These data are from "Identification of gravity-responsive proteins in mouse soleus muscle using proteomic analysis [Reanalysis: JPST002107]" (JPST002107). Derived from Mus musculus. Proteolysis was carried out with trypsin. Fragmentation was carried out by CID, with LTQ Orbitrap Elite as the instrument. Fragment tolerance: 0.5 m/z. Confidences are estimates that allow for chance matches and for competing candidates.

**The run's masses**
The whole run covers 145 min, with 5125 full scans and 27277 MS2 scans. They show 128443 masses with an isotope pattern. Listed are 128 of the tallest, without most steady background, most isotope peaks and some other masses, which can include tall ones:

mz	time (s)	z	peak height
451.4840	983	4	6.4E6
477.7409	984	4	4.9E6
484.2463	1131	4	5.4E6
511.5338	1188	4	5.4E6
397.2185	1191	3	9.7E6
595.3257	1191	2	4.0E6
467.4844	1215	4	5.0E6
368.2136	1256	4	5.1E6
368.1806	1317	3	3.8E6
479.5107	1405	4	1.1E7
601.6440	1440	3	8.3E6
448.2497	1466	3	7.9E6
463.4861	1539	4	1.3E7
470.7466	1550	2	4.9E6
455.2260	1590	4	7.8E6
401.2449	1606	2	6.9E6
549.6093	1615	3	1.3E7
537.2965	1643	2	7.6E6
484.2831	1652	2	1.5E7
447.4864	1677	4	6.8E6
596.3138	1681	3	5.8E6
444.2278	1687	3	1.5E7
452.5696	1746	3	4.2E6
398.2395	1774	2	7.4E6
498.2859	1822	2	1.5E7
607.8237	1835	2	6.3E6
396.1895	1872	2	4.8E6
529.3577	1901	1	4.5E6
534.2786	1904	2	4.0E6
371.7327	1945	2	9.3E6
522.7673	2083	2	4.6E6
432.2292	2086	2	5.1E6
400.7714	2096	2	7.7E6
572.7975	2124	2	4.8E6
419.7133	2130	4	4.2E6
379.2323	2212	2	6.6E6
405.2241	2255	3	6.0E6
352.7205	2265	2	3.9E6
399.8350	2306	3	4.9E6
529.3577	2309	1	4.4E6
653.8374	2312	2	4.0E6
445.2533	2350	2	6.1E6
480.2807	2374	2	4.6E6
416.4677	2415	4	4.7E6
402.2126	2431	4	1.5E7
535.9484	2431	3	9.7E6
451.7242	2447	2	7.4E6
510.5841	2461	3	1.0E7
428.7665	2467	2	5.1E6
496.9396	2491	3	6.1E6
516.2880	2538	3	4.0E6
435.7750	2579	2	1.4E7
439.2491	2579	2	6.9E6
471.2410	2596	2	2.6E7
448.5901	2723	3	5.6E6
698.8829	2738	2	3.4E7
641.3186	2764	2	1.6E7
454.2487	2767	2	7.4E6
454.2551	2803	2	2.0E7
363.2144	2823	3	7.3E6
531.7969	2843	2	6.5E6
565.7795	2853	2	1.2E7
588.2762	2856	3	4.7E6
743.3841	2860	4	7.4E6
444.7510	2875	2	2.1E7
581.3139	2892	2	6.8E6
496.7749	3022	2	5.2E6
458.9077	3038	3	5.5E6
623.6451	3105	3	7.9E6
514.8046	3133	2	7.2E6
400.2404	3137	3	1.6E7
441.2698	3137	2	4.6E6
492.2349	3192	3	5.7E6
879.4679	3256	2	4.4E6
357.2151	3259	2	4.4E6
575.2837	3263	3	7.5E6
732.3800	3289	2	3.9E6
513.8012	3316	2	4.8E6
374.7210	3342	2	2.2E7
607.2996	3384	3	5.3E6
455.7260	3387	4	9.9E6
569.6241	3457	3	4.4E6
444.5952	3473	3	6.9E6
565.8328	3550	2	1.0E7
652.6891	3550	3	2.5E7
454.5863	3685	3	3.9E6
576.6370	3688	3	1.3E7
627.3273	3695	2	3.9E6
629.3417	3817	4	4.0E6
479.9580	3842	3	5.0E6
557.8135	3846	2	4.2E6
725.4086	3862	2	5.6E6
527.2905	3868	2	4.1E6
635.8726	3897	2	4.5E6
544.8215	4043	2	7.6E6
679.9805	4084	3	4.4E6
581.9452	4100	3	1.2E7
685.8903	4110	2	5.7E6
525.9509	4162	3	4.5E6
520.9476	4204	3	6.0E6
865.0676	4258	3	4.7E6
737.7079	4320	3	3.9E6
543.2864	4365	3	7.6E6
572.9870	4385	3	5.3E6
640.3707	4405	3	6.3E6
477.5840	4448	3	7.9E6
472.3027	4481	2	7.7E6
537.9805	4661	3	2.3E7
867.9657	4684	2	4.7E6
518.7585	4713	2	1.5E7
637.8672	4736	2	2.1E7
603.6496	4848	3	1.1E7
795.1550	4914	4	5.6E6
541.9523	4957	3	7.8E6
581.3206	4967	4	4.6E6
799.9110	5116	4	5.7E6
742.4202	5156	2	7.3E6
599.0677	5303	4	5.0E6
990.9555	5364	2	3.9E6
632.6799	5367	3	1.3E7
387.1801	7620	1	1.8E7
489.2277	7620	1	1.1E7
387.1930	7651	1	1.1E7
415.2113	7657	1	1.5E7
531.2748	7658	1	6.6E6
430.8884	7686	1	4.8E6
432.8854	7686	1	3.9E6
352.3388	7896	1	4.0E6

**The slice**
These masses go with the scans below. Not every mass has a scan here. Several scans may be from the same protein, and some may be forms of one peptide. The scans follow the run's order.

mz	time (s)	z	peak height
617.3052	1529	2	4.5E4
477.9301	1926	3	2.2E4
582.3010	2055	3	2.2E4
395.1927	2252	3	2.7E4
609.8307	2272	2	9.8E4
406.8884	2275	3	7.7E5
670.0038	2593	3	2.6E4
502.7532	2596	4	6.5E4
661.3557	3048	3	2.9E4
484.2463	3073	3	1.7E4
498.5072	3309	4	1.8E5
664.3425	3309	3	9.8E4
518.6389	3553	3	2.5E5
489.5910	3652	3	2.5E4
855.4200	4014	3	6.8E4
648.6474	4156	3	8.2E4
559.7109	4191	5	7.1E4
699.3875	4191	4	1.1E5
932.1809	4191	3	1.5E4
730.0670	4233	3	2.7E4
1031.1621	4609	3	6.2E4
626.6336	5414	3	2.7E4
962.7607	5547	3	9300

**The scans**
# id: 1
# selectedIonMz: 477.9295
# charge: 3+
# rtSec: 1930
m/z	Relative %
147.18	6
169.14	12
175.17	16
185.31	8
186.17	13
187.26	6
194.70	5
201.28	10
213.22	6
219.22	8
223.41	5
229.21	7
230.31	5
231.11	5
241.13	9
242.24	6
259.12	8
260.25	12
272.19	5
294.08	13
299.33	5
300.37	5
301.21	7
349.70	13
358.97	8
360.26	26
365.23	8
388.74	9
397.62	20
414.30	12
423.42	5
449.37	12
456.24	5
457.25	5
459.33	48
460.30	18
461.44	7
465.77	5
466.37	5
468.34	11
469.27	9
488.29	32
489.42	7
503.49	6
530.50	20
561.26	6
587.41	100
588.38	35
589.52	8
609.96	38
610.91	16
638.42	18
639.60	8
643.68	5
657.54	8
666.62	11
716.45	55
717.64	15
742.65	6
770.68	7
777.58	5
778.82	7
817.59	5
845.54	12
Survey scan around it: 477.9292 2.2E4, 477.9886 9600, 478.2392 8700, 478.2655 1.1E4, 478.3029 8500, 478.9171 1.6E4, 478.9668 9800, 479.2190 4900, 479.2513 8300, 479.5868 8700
Peak annotations: 175.17 -> y1 | 360.26 -> y2 | 459.33 -> y3 | 530.50 -> y4 | 638.42 -> y11^2 | 488.29 -> b4 | 260.25 -> a2 | 349.70 -> b6-H2O^2 or y6-H2O^2 | 358.97 -> y6^2 or b6^2 | 587.41 -> y5 or b5 | 716.45 -> y6 or b6 | 845.54 -> y7 or b7 | 460.30 -> y3 M+1 | 489.42 -> b4 M+1
Putative peptide: RMSLVEEGAVK[+57.0215]R [probable, 90%]

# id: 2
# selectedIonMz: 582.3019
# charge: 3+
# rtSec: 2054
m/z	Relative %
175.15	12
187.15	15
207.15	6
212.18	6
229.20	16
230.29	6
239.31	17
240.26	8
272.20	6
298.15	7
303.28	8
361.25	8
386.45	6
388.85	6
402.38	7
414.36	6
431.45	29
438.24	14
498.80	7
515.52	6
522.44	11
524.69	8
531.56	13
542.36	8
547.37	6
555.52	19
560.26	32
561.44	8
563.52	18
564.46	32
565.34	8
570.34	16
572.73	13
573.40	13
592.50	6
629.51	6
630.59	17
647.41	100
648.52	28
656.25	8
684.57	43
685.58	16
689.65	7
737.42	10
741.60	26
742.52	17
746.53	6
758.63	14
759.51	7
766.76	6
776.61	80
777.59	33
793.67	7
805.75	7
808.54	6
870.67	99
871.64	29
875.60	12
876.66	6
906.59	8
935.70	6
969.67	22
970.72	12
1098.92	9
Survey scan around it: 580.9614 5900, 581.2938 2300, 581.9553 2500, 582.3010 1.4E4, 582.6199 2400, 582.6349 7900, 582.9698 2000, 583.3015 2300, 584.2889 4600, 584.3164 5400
Peak annotations: 175.15 -> y1 | 303.28 -> y2 | 431.45 -> y3 | 647.41 -> y5 | 776.61 -> y6 | 388.85 -> y6^2 | 875.60 -> y7 | 438.24 -> y7^2 | 531.56 -> y9^2 | 555.52 -> b4 | 684.57 -> b5 | 741.60 -> b6 | 870.67 -> b7 | 969.67 -> b8 | 629.51 -> y5-H2O | 630.59 -> y5-NH3 | 758.63 -> y6-H2O | 522.44 -> y9-H2O^2 | 524.69 -> b13^3 or y13-H2O^3 | 648.52 -> y5 M+1 | 685.58 -> b5 M+1 | 777.59 -> y6 M+1 | 871.64 -> b7 M+1 | 876.66 -> y7 M+1 | 970.72 -> b8 M+1
Putative peptide: [+57.0215]-VRELEGEVESEQKR [uncertain, 55%]; else VRE[+57.0215]LEGEVESEQKR [outside chance, 10%]

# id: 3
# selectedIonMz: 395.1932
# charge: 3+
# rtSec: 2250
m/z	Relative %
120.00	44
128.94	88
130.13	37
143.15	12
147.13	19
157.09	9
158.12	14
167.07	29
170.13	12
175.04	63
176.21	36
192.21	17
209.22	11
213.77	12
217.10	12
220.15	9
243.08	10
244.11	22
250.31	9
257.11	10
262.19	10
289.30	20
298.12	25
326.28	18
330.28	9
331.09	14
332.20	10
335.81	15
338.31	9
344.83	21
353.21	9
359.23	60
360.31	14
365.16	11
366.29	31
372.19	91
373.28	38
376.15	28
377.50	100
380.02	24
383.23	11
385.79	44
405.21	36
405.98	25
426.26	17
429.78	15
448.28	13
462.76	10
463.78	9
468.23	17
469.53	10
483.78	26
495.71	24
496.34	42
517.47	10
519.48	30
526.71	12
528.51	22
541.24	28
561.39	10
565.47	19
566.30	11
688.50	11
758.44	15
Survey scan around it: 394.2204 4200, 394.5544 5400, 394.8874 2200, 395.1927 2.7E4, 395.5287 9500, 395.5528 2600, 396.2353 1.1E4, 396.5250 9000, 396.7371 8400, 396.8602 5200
Peak annotations: 147.13 -> y1 | 289.30 -> y3 | 426.26 -> y4 | 541.24 -> y5 | 344.83 -> y6^2 | 429.78 -> y8^2 | 383.23 -> b3 | 192.21 -> b3^2 | 496.34 -> b4 | 758.44 -> b6 | 380.02 -> b6^2 | 448.28 -> b7^2 | 483.78 -> b8^2 | 519.48 -> b9^2 | 365.16 -> b3-H2O | 167.07 -> a1 | 298.12 -> a2 | 120.00 -> imm F
Putative peptide: [+57.0215]-HMGLFDHAAK [favoured, 75%]; else H[+57.0215]MGLFDHAAK [outside chance, 15%]

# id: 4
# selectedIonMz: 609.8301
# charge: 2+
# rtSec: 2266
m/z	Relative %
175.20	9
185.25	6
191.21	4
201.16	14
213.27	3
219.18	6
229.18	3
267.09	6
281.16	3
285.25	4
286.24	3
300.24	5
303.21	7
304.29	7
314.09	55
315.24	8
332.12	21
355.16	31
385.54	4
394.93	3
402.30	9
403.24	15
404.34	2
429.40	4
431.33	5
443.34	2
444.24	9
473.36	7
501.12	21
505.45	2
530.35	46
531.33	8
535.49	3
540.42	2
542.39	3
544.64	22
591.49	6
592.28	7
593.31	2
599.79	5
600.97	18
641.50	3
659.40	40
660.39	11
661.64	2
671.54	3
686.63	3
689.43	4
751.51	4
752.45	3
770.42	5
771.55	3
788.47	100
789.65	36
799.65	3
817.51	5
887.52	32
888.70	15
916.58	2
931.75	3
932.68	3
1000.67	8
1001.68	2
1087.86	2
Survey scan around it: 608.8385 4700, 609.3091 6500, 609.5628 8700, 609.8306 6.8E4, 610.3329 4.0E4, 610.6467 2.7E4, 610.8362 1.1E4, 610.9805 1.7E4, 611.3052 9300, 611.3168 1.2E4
Peak annotations: 175.20 -> y1 | 303.21 -> y2 | 402.30 -> y3 | 473.36 -> y4 | 530.35 -> y5 | 659.40 -> y6 | 788.47 -> y7 | 887.52 -> y8 | 444.24 -> y8^2 | 1000.67 -> y9 | 501.12 -> y9^2 | 544.64 -> y10^2 | 219.18 -> b2 | 332.12 -> b3 | 431.33 -> b4 | 689.43 -> b6 | 817.51 -> b8 | 916.58 -> b9 | 285.25 -> y2-H2O | 770.42 -> y7-H2O | 201.16 -> b2-H2O | 314.09 -> b3-H2O | 191.21 -> a2 | 304.29 -> a3 | 403.24 -> a4 | 600.97 -> parent-H2O^2 | 531.33 -> y5 M+1 | 660.39 -> y6 M+1 | 771.55 -> y7-H2O M+1 | 789.65 -> y7 M+1 | 888.70 -> y8 M+1 | 1001.68 -> y9 M+1
Putative peptide: MSLVEEGAVKR [secure, 99%]

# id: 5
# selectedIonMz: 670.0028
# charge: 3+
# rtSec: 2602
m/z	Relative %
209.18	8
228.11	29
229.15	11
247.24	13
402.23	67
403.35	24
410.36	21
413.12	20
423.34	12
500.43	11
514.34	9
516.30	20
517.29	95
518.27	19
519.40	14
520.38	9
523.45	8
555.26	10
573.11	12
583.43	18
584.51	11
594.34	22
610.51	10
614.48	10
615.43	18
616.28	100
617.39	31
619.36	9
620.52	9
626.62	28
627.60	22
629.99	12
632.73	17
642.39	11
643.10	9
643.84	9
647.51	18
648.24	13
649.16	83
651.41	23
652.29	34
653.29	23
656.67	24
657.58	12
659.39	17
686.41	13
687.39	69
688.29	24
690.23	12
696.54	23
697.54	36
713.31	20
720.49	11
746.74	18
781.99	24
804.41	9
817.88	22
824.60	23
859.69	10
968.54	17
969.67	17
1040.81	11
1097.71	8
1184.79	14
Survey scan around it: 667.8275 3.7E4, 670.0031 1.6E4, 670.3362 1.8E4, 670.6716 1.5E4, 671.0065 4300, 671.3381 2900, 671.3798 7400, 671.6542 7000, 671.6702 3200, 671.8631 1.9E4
Peak annotations: 402.23 -> y4 | 517.29 -> y5 | 616.28 -> y6 | 687.39 -> y7 | 968.54 -> y10 | 713.31 -> y14^2 | 781.99 -> y15^2 | 817.88 -> y16^2 | 228.11 -> b2 | 652.29 -> b12-H2O^2 | 555.26 -> a5 or b16^3 | 403.35 -> y4 M+1 | 518.27 -> y5 M+1 | 617.39 -> y6 M+1 | 688.29 -> y7 M+1
Putative peptide: INM[+15.9949]AHLC[+57.0215]IAGSHAVN[+0.9840]GVAR [probable, 90%]

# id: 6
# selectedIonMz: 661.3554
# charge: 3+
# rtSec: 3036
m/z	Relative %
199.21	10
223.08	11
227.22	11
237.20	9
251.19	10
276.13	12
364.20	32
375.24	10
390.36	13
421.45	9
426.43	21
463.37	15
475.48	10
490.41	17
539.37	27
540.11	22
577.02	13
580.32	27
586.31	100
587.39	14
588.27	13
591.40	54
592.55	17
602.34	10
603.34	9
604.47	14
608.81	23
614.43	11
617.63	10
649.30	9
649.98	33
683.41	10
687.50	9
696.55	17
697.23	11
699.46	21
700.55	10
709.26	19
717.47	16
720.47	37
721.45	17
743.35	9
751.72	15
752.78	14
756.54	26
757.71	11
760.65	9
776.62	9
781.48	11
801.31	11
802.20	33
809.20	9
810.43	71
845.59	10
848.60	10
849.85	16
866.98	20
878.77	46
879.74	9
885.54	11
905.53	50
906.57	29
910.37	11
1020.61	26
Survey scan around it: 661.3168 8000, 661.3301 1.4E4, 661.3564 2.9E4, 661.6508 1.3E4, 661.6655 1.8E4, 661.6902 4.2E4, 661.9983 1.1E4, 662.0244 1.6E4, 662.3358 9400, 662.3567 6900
Peak annotations: 276.13 -> y2 | 490.41 -> y4 | 720.47 -> y6 | 848.60 -> y7 | 905.53 -> y8 | 760.65 -> y12^2 | 878.77 -> y14^2 | 586.31 -> y14^3 | 227.22 -> b2 | 364.20 -> b3 | 463.37 -> b4 | 539.37 -> b8^2 | 199.21 -> a2 | 591.40 -> y5 or b5 | 687.50 -> b11-H2O^2 or y11-H2O^2 | 696.55 -> y11^2 or b11^2 | 721.45 -> y6 M+1 | 906.57 -> y8 M+1
Putative peptide: LIHVQK[+58.0055]WNGQETTLTR [favoured, 65%]

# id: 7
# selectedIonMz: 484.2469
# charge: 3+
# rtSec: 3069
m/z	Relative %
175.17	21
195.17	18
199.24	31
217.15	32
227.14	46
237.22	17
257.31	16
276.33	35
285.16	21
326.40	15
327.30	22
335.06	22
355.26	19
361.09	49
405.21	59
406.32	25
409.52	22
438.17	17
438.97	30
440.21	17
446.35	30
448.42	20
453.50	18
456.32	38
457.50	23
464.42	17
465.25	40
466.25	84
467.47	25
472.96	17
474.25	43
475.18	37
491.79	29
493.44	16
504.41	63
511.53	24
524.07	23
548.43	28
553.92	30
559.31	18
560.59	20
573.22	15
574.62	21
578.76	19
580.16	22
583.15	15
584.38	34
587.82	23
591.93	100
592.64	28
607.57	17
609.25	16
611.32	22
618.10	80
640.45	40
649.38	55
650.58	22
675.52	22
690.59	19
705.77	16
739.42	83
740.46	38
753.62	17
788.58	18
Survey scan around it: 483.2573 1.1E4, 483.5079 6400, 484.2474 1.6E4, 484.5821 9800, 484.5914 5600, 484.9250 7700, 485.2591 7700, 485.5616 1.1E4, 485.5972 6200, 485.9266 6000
Peak annotations: 175.17 -> y1 | 276.33 -> y2 | 405.21 -> y3 | 504.41 -> y4 | 690.59 -> y6 | 553.92 -> y9^2 | 618.10 -> y10^2 | 675.52 -> y11^2 | 217.15 -> b2 | 438.97 -> b7^2 | 524.07 -> b9^2 | 474.25 -> b8^2 or b4-H2O
Putative peptide: TDQFLRDAVETR [secure, 99%]

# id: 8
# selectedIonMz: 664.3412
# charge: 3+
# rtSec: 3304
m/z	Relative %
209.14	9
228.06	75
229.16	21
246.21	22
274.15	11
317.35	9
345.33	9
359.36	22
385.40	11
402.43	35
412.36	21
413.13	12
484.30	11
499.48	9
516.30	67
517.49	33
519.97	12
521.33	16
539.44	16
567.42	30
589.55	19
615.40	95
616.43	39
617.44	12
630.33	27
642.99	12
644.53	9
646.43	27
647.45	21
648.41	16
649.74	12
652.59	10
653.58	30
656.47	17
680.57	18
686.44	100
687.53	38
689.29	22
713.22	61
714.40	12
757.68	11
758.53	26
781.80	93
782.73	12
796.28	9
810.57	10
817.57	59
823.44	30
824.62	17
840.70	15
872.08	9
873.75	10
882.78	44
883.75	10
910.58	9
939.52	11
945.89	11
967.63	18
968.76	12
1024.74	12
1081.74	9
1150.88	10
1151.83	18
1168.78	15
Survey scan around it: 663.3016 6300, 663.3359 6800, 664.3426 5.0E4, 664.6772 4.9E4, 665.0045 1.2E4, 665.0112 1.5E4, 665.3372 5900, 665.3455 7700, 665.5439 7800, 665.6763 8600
Compared with scan 5, this peptide measures about 16.98 Da lighter. Shared peaks include scan 5's b2, y4, y14^2 and y15^2.
Peak annotations: 246.21 -> y2 | 345.33 -> y3 | 402.43 -> y4 | 516.30 -> y5 | 615.40 -> y6 | 686.44 -> y7 | 823.44 -> y8 | 910.58 -> y9 | 967.63 -> y10 | 484.30 -> y10^2 | 519.97 -> y11^2 | 1151.83 -> y12 | 656.47 -> y13^2 | 713.22 -> y14^2 | 781.80 -> y15^2 | 882.78 -> y17^2 | 939.52 -> y18^2 | 228.06 -> b2 | 359.36 -> b3 | 1024.74 -> b9 | 1081.74 -> b10 | 1168.78 -> b11 | 653.58 -> b12^2 | 689.29 -> b13^2 | 644.53 -> b12-H2O^2 | 567.42 -> b5 or y12-H2O^2 | 873.75 -> b17^2 or y17-H2O^2 | 616.43 -> y6 M+1 | 687.53 -> y7 M+1 | 824.62 -> y8 M+1 | 968.76 -> y10 M+1
Putative peptide: INMAHLC[+57.0215]IAGSHAVNGVAR [secure, 99%]

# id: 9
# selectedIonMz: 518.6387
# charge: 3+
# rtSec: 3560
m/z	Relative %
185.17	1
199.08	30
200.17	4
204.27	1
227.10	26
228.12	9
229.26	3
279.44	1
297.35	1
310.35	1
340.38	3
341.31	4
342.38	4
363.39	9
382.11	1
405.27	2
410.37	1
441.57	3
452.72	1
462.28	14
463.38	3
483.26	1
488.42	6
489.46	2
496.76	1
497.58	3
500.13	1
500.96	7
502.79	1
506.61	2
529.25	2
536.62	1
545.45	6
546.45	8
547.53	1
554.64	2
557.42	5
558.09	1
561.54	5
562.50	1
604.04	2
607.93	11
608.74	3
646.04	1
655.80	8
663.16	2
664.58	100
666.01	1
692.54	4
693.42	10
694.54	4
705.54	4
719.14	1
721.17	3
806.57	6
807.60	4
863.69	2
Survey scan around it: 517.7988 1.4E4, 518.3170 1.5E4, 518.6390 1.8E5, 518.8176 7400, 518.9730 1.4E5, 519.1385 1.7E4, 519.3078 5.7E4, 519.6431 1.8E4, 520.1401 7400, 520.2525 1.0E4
Peak annotations: 363.39 -> y3 | 462.28 -> y4 | 561.54 -> y5 | 705.54 -> y7 | 500.96 -> y9^2 | 557.42 -> y10^2 | 607.93 -> y11^2 | 664.58 -> y12^2 | 721.17 -> y13^2 | 227.10 -> b2 | 340.38 -> b3 | 554.64 -> b5 | 497.58 -> b9^2 | 199.08 -> a2 | 463.38 -> y4 M+1 | 562.50 -> y5 M+1
Putative peptide: LILTLTH[+57.0215]GSVVSTR [favoured, 70%]

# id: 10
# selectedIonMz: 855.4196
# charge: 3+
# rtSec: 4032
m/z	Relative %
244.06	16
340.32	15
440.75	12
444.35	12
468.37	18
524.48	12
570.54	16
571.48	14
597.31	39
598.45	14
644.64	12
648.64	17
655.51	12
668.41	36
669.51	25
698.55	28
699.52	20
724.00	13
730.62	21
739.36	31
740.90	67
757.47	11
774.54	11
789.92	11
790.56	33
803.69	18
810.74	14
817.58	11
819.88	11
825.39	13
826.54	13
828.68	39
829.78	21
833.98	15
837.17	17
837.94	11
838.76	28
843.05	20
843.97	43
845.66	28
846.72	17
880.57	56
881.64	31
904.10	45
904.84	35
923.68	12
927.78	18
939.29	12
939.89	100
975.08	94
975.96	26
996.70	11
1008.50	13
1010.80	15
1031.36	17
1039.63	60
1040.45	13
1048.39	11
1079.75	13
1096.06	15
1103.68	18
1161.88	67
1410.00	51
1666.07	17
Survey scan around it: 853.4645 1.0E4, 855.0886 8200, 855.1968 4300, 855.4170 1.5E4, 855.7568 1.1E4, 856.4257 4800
Peak annotations: 655.51 -> y5 | 880.57 -> y7 | 440.75 -> y7^2 | 789.92 -> y13^2 | 904.10 -> y15^2 | 939.89 -> y16^2 | 975.08 -> y17^2 | 1039.63 -> y18^2 | 1103.68 -> y19^2 | 774.54 -> y20^3 | 757.47 -> b7 | 845.66 -> y14-H2O^2 | 668.41 -> b6-H2O | 739.36 -> b7-H2O | 597.31 -> b5-H2O or y15-H2O^3 | 881.64 -> y7 M+1
Putative peptide: EIDQEAAVEVSQLRDPQHDLDR as its M+1 isotope [favoured, 65%]; else EIDQEAAVEVSQ[+0.9840]LRDPQHDLDR [outside chance, 10%]; else EIDQEAAVEVSQLR[+0.9840]DPQHDLDR [outside chance, 5%]

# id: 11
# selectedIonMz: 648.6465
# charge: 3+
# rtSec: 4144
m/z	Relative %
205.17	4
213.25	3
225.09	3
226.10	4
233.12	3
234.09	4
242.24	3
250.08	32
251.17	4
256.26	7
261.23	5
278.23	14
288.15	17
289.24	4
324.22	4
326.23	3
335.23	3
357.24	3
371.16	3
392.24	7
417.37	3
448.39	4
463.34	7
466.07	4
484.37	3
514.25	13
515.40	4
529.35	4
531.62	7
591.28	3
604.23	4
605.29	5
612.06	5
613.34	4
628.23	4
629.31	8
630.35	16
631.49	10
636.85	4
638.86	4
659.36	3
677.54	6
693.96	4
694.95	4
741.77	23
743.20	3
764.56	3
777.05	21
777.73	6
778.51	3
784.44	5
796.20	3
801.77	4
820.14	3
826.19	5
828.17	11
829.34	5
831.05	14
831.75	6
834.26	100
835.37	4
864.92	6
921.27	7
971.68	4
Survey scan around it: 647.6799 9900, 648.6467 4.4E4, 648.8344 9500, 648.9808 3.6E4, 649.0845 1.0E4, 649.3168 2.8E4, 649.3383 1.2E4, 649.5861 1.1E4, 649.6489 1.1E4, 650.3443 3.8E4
Peak annotations: 288.15 -> y2 | 417.37 -> y3 | 514.25 -> y4 | 677.54 -> y10^2 | 741.77 -> y11^2 | 777.05 -> y12^2 | 834.26 -> y13^2 | 278.23 -> b2 | 392.24 -> b3 | 463.34 -> b4 | 591.28 -> b5 | 250.08 -> a2 | 515.40 -> y4 M+1
Putative peptide: [+57.0215]-GYNAQEYYDRIPELR [favoured, 70%]

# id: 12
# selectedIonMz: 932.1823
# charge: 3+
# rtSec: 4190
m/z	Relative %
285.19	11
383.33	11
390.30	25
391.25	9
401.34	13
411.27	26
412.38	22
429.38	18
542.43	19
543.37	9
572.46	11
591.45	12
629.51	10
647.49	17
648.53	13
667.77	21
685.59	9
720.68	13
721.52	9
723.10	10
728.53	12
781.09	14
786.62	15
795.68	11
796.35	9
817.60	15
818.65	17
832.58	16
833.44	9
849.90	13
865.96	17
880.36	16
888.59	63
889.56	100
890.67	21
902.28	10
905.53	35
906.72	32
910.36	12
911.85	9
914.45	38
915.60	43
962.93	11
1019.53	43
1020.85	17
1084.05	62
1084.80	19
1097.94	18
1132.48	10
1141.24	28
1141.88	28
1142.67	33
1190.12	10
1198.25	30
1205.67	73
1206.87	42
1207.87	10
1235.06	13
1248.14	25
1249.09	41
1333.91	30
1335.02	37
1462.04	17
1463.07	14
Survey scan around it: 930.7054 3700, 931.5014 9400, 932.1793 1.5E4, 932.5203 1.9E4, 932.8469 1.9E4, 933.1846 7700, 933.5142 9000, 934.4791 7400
Peak annotations: 591.45 -> y5 | 905.53 -> y8 | 1019.53 -> y9 | 1205.67 -> y10 | 781.09 -> y13^2 | 849.90 -> y14^2 | 962.93 -> y16^2 | 1084.05 -> y19^2 | 1141.24 -> y20^2 | 1248.14 -> y22^2 | 832.58 -> y22^3 | 401.34 -> b4 | 629.51 -> b6 | 1333.91 -> b13 | 1462.04 -> b14 | 795.68 -> b15^2 | 888.59 -> b16^2 | 383.33 -> b4-H2O | 786.62 -> b15-H2O^2 | 667.77 -> b13^2 or y11^2 | 1463.07 -> b14 M+1
Putative peptide: SLVTLDGGKLIHVQKWNGQETTLTR [secure, 99%]

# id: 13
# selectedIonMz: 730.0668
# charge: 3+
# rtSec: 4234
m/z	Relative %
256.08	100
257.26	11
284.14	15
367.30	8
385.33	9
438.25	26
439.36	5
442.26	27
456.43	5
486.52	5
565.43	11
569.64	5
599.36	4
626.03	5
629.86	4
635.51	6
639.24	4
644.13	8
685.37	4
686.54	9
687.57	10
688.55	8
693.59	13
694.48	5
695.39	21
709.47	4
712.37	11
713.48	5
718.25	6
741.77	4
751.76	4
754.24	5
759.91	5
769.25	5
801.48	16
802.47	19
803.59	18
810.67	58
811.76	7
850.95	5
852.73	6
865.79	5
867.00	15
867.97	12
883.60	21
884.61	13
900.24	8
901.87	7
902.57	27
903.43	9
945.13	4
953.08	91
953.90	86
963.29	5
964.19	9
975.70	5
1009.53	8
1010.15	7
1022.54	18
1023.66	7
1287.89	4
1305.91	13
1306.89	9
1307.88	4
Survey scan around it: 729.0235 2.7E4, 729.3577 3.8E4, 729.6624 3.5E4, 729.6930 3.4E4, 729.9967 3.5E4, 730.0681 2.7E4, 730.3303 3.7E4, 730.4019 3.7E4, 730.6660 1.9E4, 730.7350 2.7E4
Peak annotations: 883.60 -> y8 | 442.26 -> y8^2 | 810.67 -> y15^2 | 867.00 -> y16^2 | 902.57 -> y17^2 | 953.08 -> y18^2 | 1009.53 -> y19^2 | 284.14 -> b2 | 385.33 -> b3 | 456.43 -> b4 | 1305.91 -> b12 | 599.36 -> y5-NH3 | 801.48 -> y15-H2O^2 | 367.30 -> b3-H2O | 438.25 -> b4-H2O | 256.08 -> a2 | 439.36 -> b4-H2O M+1 | 884.61 -> y8 M+1 | 1306.89 -> b12 M+1
Putative peptide: [+57.0215]-LITAIGDVVNHDPAVGDRLR [uncertain, 40%]

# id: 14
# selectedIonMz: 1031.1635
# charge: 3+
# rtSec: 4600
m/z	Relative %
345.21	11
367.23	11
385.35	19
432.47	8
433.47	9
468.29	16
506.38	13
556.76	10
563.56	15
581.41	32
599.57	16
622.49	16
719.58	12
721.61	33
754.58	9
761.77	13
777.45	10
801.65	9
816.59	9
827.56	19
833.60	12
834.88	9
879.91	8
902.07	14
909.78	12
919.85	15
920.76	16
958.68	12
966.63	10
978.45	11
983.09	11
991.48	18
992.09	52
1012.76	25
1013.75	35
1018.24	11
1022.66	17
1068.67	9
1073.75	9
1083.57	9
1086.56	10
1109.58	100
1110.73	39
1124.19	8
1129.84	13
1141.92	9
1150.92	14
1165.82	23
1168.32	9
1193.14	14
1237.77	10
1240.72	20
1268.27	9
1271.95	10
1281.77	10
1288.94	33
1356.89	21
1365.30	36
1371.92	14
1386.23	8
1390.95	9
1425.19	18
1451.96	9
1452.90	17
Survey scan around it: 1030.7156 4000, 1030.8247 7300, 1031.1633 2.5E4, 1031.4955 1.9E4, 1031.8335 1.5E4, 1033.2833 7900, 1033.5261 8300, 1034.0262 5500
Peak annotations: 1022.66 -> y9 | 1109.58 -> y10 | 902.07 -> y16^2 | 958.68 -> y17^2 | 1129.84 -> y21^2 | 1268.27 -> y23^2 | 719.58 -> b6 | 833.60 -> b7 | 920.76 -> b8 | 1288.94 -> b12 | 1451.96 -> b13 | 1165.82 -> b21^2 | 816.59 -> b7-NH3 | 1110.73 -> y10 M+1
Putative peptide: VITNQYNSPTGLYSSENISNFNNAVESK as its M+1 isotope [favoured, 65%]; else VITNQYNSPTGLYSSEN[+0.9840]ISNFNNAVESK [outside chance, 15%]

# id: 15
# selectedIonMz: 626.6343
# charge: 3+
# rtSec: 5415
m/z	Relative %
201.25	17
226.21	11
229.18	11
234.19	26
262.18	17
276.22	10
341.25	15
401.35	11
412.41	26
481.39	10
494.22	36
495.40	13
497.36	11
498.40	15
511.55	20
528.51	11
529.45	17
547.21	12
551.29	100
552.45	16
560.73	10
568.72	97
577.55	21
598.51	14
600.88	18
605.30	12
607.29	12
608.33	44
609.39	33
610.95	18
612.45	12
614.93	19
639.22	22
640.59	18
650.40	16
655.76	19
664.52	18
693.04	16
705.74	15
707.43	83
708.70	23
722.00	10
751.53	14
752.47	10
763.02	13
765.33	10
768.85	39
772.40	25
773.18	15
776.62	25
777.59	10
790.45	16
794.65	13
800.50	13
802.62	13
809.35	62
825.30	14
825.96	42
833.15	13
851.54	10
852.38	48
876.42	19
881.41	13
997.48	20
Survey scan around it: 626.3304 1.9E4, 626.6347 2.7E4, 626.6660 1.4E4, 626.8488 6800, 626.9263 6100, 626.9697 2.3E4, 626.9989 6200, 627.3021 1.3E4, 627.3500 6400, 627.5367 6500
Peak annotations: 276.22 -> y2 | 494.22 -> y4 | 551.29 -> y5 | 650.40 -> y6 | 707.43 -> y7 | 612.45 -> y11^2 | 751.53 -> y13^2 | 809.35 -> y14^2 | 262.18 -> b2 | 614.93 -> b10^2 | 664.52 -> b11^2 | 693.04 -> b12^2 | 852.38 -> b15^2 | 234.19 -> a2 | 495.40 -> y4 M+1 | 552.45 -> y5 M+1
Putative peptide: NFDDYMK[+57.0215]SLGVGFATR [uncertain, 45%]; else NFDDYM[+57.0215]KSLGVGFATR [outside chance, 20%]

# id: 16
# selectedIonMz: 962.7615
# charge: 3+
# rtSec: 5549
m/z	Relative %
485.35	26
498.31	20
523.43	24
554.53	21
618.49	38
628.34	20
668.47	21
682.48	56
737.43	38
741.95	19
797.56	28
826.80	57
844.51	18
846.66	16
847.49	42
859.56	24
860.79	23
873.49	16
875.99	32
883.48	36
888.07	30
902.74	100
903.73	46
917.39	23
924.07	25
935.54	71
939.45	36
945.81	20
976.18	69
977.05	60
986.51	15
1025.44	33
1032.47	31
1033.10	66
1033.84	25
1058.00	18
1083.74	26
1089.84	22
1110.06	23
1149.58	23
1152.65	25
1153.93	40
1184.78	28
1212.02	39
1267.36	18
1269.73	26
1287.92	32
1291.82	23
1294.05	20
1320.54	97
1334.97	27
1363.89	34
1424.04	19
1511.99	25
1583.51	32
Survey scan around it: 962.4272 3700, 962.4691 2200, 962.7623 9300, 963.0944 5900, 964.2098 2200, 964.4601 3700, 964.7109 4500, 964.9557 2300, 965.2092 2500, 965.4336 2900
Peak annotations: 498.31 -> y3 | 682.48 -> y5 | 797.56 -> y6 | 1025.44 -> y8 | 737.43 -> y11^2 | 859.56 -> y13^2 | 902.74 -> y14^2 | 1033.10 -> y16^2 | 1089.84 -> y17^2 | 1153.93 -> y18^2 | 1212.02 -> y19^2 | 1291.82 -> y20^2 | 1320.54 -> y21^2 | 1363.89 -> y22^2 | 935.54 -> b8 | 1287.92 -> b21^2 | 917.39 -> b8-H2O | 844.51 -> b14-H2O^2
Putative peptide: C[+57.0215]SGC[+57.0215]DEIIFSEDYQ[+0.9840]RVEDLAWHR [probable, 85%]

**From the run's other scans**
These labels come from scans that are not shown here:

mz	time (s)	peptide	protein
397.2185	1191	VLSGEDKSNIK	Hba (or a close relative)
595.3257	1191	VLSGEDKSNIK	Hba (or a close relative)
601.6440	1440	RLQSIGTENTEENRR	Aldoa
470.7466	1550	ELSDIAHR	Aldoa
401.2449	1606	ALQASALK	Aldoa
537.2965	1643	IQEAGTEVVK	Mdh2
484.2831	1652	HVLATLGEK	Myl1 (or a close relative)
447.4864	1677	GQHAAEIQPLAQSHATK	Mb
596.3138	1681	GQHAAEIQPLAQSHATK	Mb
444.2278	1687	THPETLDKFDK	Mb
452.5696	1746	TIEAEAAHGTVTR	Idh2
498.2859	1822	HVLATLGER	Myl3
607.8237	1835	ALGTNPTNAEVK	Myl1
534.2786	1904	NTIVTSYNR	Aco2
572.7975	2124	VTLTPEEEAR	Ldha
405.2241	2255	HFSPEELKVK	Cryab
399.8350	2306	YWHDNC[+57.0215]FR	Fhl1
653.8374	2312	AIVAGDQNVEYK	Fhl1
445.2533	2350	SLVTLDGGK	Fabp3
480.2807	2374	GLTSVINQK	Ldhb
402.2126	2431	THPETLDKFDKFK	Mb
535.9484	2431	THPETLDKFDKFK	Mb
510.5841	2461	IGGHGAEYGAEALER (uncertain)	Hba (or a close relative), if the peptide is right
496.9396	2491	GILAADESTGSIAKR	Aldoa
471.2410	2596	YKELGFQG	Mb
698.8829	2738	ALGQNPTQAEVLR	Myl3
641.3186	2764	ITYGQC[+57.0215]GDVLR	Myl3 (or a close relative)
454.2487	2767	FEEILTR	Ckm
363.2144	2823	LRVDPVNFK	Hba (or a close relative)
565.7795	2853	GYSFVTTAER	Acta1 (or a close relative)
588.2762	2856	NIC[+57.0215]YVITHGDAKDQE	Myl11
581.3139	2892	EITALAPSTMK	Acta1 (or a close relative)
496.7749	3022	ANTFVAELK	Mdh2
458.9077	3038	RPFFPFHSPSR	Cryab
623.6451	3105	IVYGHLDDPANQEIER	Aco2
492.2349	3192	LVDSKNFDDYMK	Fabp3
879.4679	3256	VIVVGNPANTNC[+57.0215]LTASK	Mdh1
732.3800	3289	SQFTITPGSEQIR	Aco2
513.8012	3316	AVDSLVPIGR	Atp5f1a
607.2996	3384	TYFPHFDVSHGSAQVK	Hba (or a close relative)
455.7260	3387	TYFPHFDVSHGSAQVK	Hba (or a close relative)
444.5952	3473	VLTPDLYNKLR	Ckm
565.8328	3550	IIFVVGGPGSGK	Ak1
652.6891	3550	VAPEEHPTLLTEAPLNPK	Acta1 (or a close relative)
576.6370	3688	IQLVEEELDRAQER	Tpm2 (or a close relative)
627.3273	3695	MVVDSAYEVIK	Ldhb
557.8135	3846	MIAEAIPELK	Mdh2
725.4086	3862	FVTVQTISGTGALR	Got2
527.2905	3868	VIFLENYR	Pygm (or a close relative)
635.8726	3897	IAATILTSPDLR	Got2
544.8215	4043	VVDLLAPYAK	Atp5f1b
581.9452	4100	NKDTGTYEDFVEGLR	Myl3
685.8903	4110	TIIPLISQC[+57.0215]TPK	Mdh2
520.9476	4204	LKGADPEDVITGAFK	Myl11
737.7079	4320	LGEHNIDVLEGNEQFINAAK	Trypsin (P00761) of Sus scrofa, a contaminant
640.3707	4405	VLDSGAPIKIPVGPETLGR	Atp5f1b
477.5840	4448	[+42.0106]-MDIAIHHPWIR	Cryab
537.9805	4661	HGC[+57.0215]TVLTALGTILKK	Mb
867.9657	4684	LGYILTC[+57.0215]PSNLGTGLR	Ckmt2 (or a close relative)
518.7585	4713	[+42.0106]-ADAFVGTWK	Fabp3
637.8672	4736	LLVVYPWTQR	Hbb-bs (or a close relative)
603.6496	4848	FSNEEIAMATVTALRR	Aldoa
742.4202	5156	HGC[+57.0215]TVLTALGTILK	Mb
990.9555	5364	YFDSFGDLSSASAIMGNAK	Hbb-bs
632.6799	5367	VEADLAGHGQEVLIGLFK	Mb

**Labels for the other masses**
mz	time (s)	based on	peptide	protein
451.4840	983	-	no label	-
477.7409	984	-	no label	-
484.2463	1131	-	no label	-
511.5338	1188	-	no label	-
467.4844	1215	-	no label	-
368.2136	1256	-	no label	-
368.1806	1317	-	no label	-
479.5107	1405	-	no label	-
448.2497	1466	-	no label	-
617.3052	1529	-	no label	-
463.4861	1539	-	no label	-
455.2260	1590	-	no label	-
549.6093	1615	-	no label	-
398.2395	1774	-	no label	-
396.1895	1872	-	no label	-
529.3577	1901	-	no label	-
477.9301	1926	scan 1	RMSLVEEGAVK[+57.0215]R	Pygm
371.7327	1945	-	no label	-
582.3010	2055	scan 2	[+57.0215]-VRELEGEVESEQKR (uncertain)	Myh2, if the peptide is right
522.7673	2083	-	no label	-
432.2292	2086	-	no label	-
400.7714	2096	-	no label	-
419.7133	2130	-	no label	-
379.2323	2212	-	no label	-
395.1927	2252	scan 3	[+57.0215]-HMGLFDHAAK (site uncertain)	Idh3a
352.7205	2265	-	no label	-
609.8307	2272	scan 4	MSLVEEGAVKR	Pygm
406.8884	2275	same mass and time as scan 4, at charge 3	MSLVEEGAVKR	Pygm
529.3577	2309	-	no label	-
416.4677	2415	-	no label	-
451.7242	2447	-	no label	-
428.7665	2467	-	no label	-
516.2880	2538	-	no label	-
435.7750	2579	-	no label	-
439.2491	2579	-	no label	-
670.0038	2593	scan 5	INM[+15.9949]AHLC[+57.0215]IAGSHAVN[+0.9840]GVAR	Pygm
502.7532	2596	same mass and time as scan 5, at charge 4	INM[+15.9949]AHLC[+57.0215]IAGSHAVN[+0.9840]GVAR	Pygm
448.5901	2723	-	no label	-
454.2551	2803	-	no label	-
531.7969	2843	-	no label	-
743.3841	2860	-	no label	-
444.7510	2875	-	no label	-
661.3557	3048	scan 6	LIHVQK[+58.0055]WNGQETTLTR (uncertain)	Fabp3, if the peptide is right
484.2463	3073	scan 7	TDQFLRDAVETR	Coq9
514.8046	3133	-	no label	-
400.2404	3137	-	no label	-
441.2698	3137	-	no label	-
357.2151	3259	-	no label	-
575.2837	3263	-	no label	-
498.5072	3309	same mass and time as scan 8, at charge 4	INMAHLC[+57.0215]IAGSHAVNGVAR	Pygm
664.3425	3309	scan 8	INMAHLC[+57.0215]IAGSHAVNGVAR	Pygm
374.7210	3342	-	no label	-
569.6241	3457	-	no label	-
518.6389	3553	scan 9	LILTLTH[+57.0215]GSVVSTR (uncertain)	Fabp3, if the peptide is right
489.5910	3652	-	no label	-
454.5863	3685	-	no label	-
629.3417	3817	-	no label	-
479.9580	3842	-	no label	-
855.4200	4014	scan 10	EIDQEAAVEVSQLRDPQHDLDR as its M+1 isotope (modification uncertain)	Uqcrfs1
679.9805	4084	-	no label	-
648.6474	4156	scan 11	[+57.0215]-GYNAQEYYDRIPELR (uncertain)	Pygm, if the peptide is right
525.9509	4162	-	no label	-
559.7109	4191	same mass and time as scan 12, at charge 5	SLVTLDGGKLIHVQKWNGQETTLTR	Fabp3
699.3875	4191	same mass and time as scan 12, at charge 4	SLVTLDGGKLIHVQKWNGQETTLTR	Fabp3
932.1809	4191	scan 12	SLVTLDGGKLIHVQKWNGQETTLTR	Fabp3
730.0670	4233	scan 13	[+57.0215]-LITAIGDVVNHDPAVGDRLR (only a guess)	Pygm, if the peptide is right
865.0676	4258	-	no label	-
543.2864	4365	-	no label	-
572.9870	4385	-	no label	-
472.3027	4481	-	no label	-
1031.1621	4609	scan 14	VITNQYNSPTGLYSSENISNFNNAVESK as its M+1 isotope (uncertain)	Pdlim1, if the peptide is right
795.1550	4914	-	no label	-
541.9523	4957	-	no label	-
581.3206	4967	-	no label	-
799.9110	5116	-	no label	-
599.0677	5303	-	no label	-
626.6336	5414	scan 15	NFDDYMK[+57.0215]SLGVGFATR (only a guess)	Fabp3, if the peptide is right
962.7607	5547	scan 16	C[+57.0215]SGC[+57.0215]DEIIFSEDYQ[+0.9840]RVEDLAWHR	Lmcd1
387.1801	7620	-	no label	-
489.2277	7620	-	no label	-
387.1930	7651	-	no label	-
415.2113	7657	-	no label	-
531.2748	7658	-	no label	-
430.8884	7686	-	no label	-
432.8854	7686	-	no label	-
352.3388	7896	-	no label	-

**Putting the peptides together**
- Scans 1, 4, 5 and 8: 3 peptides of Glycogen phosphorylase, muscle form (Pygm, Q9WUB3). These scans cover residues 428-458 of its 842 residues. Scans 11 and 13 may belong here too.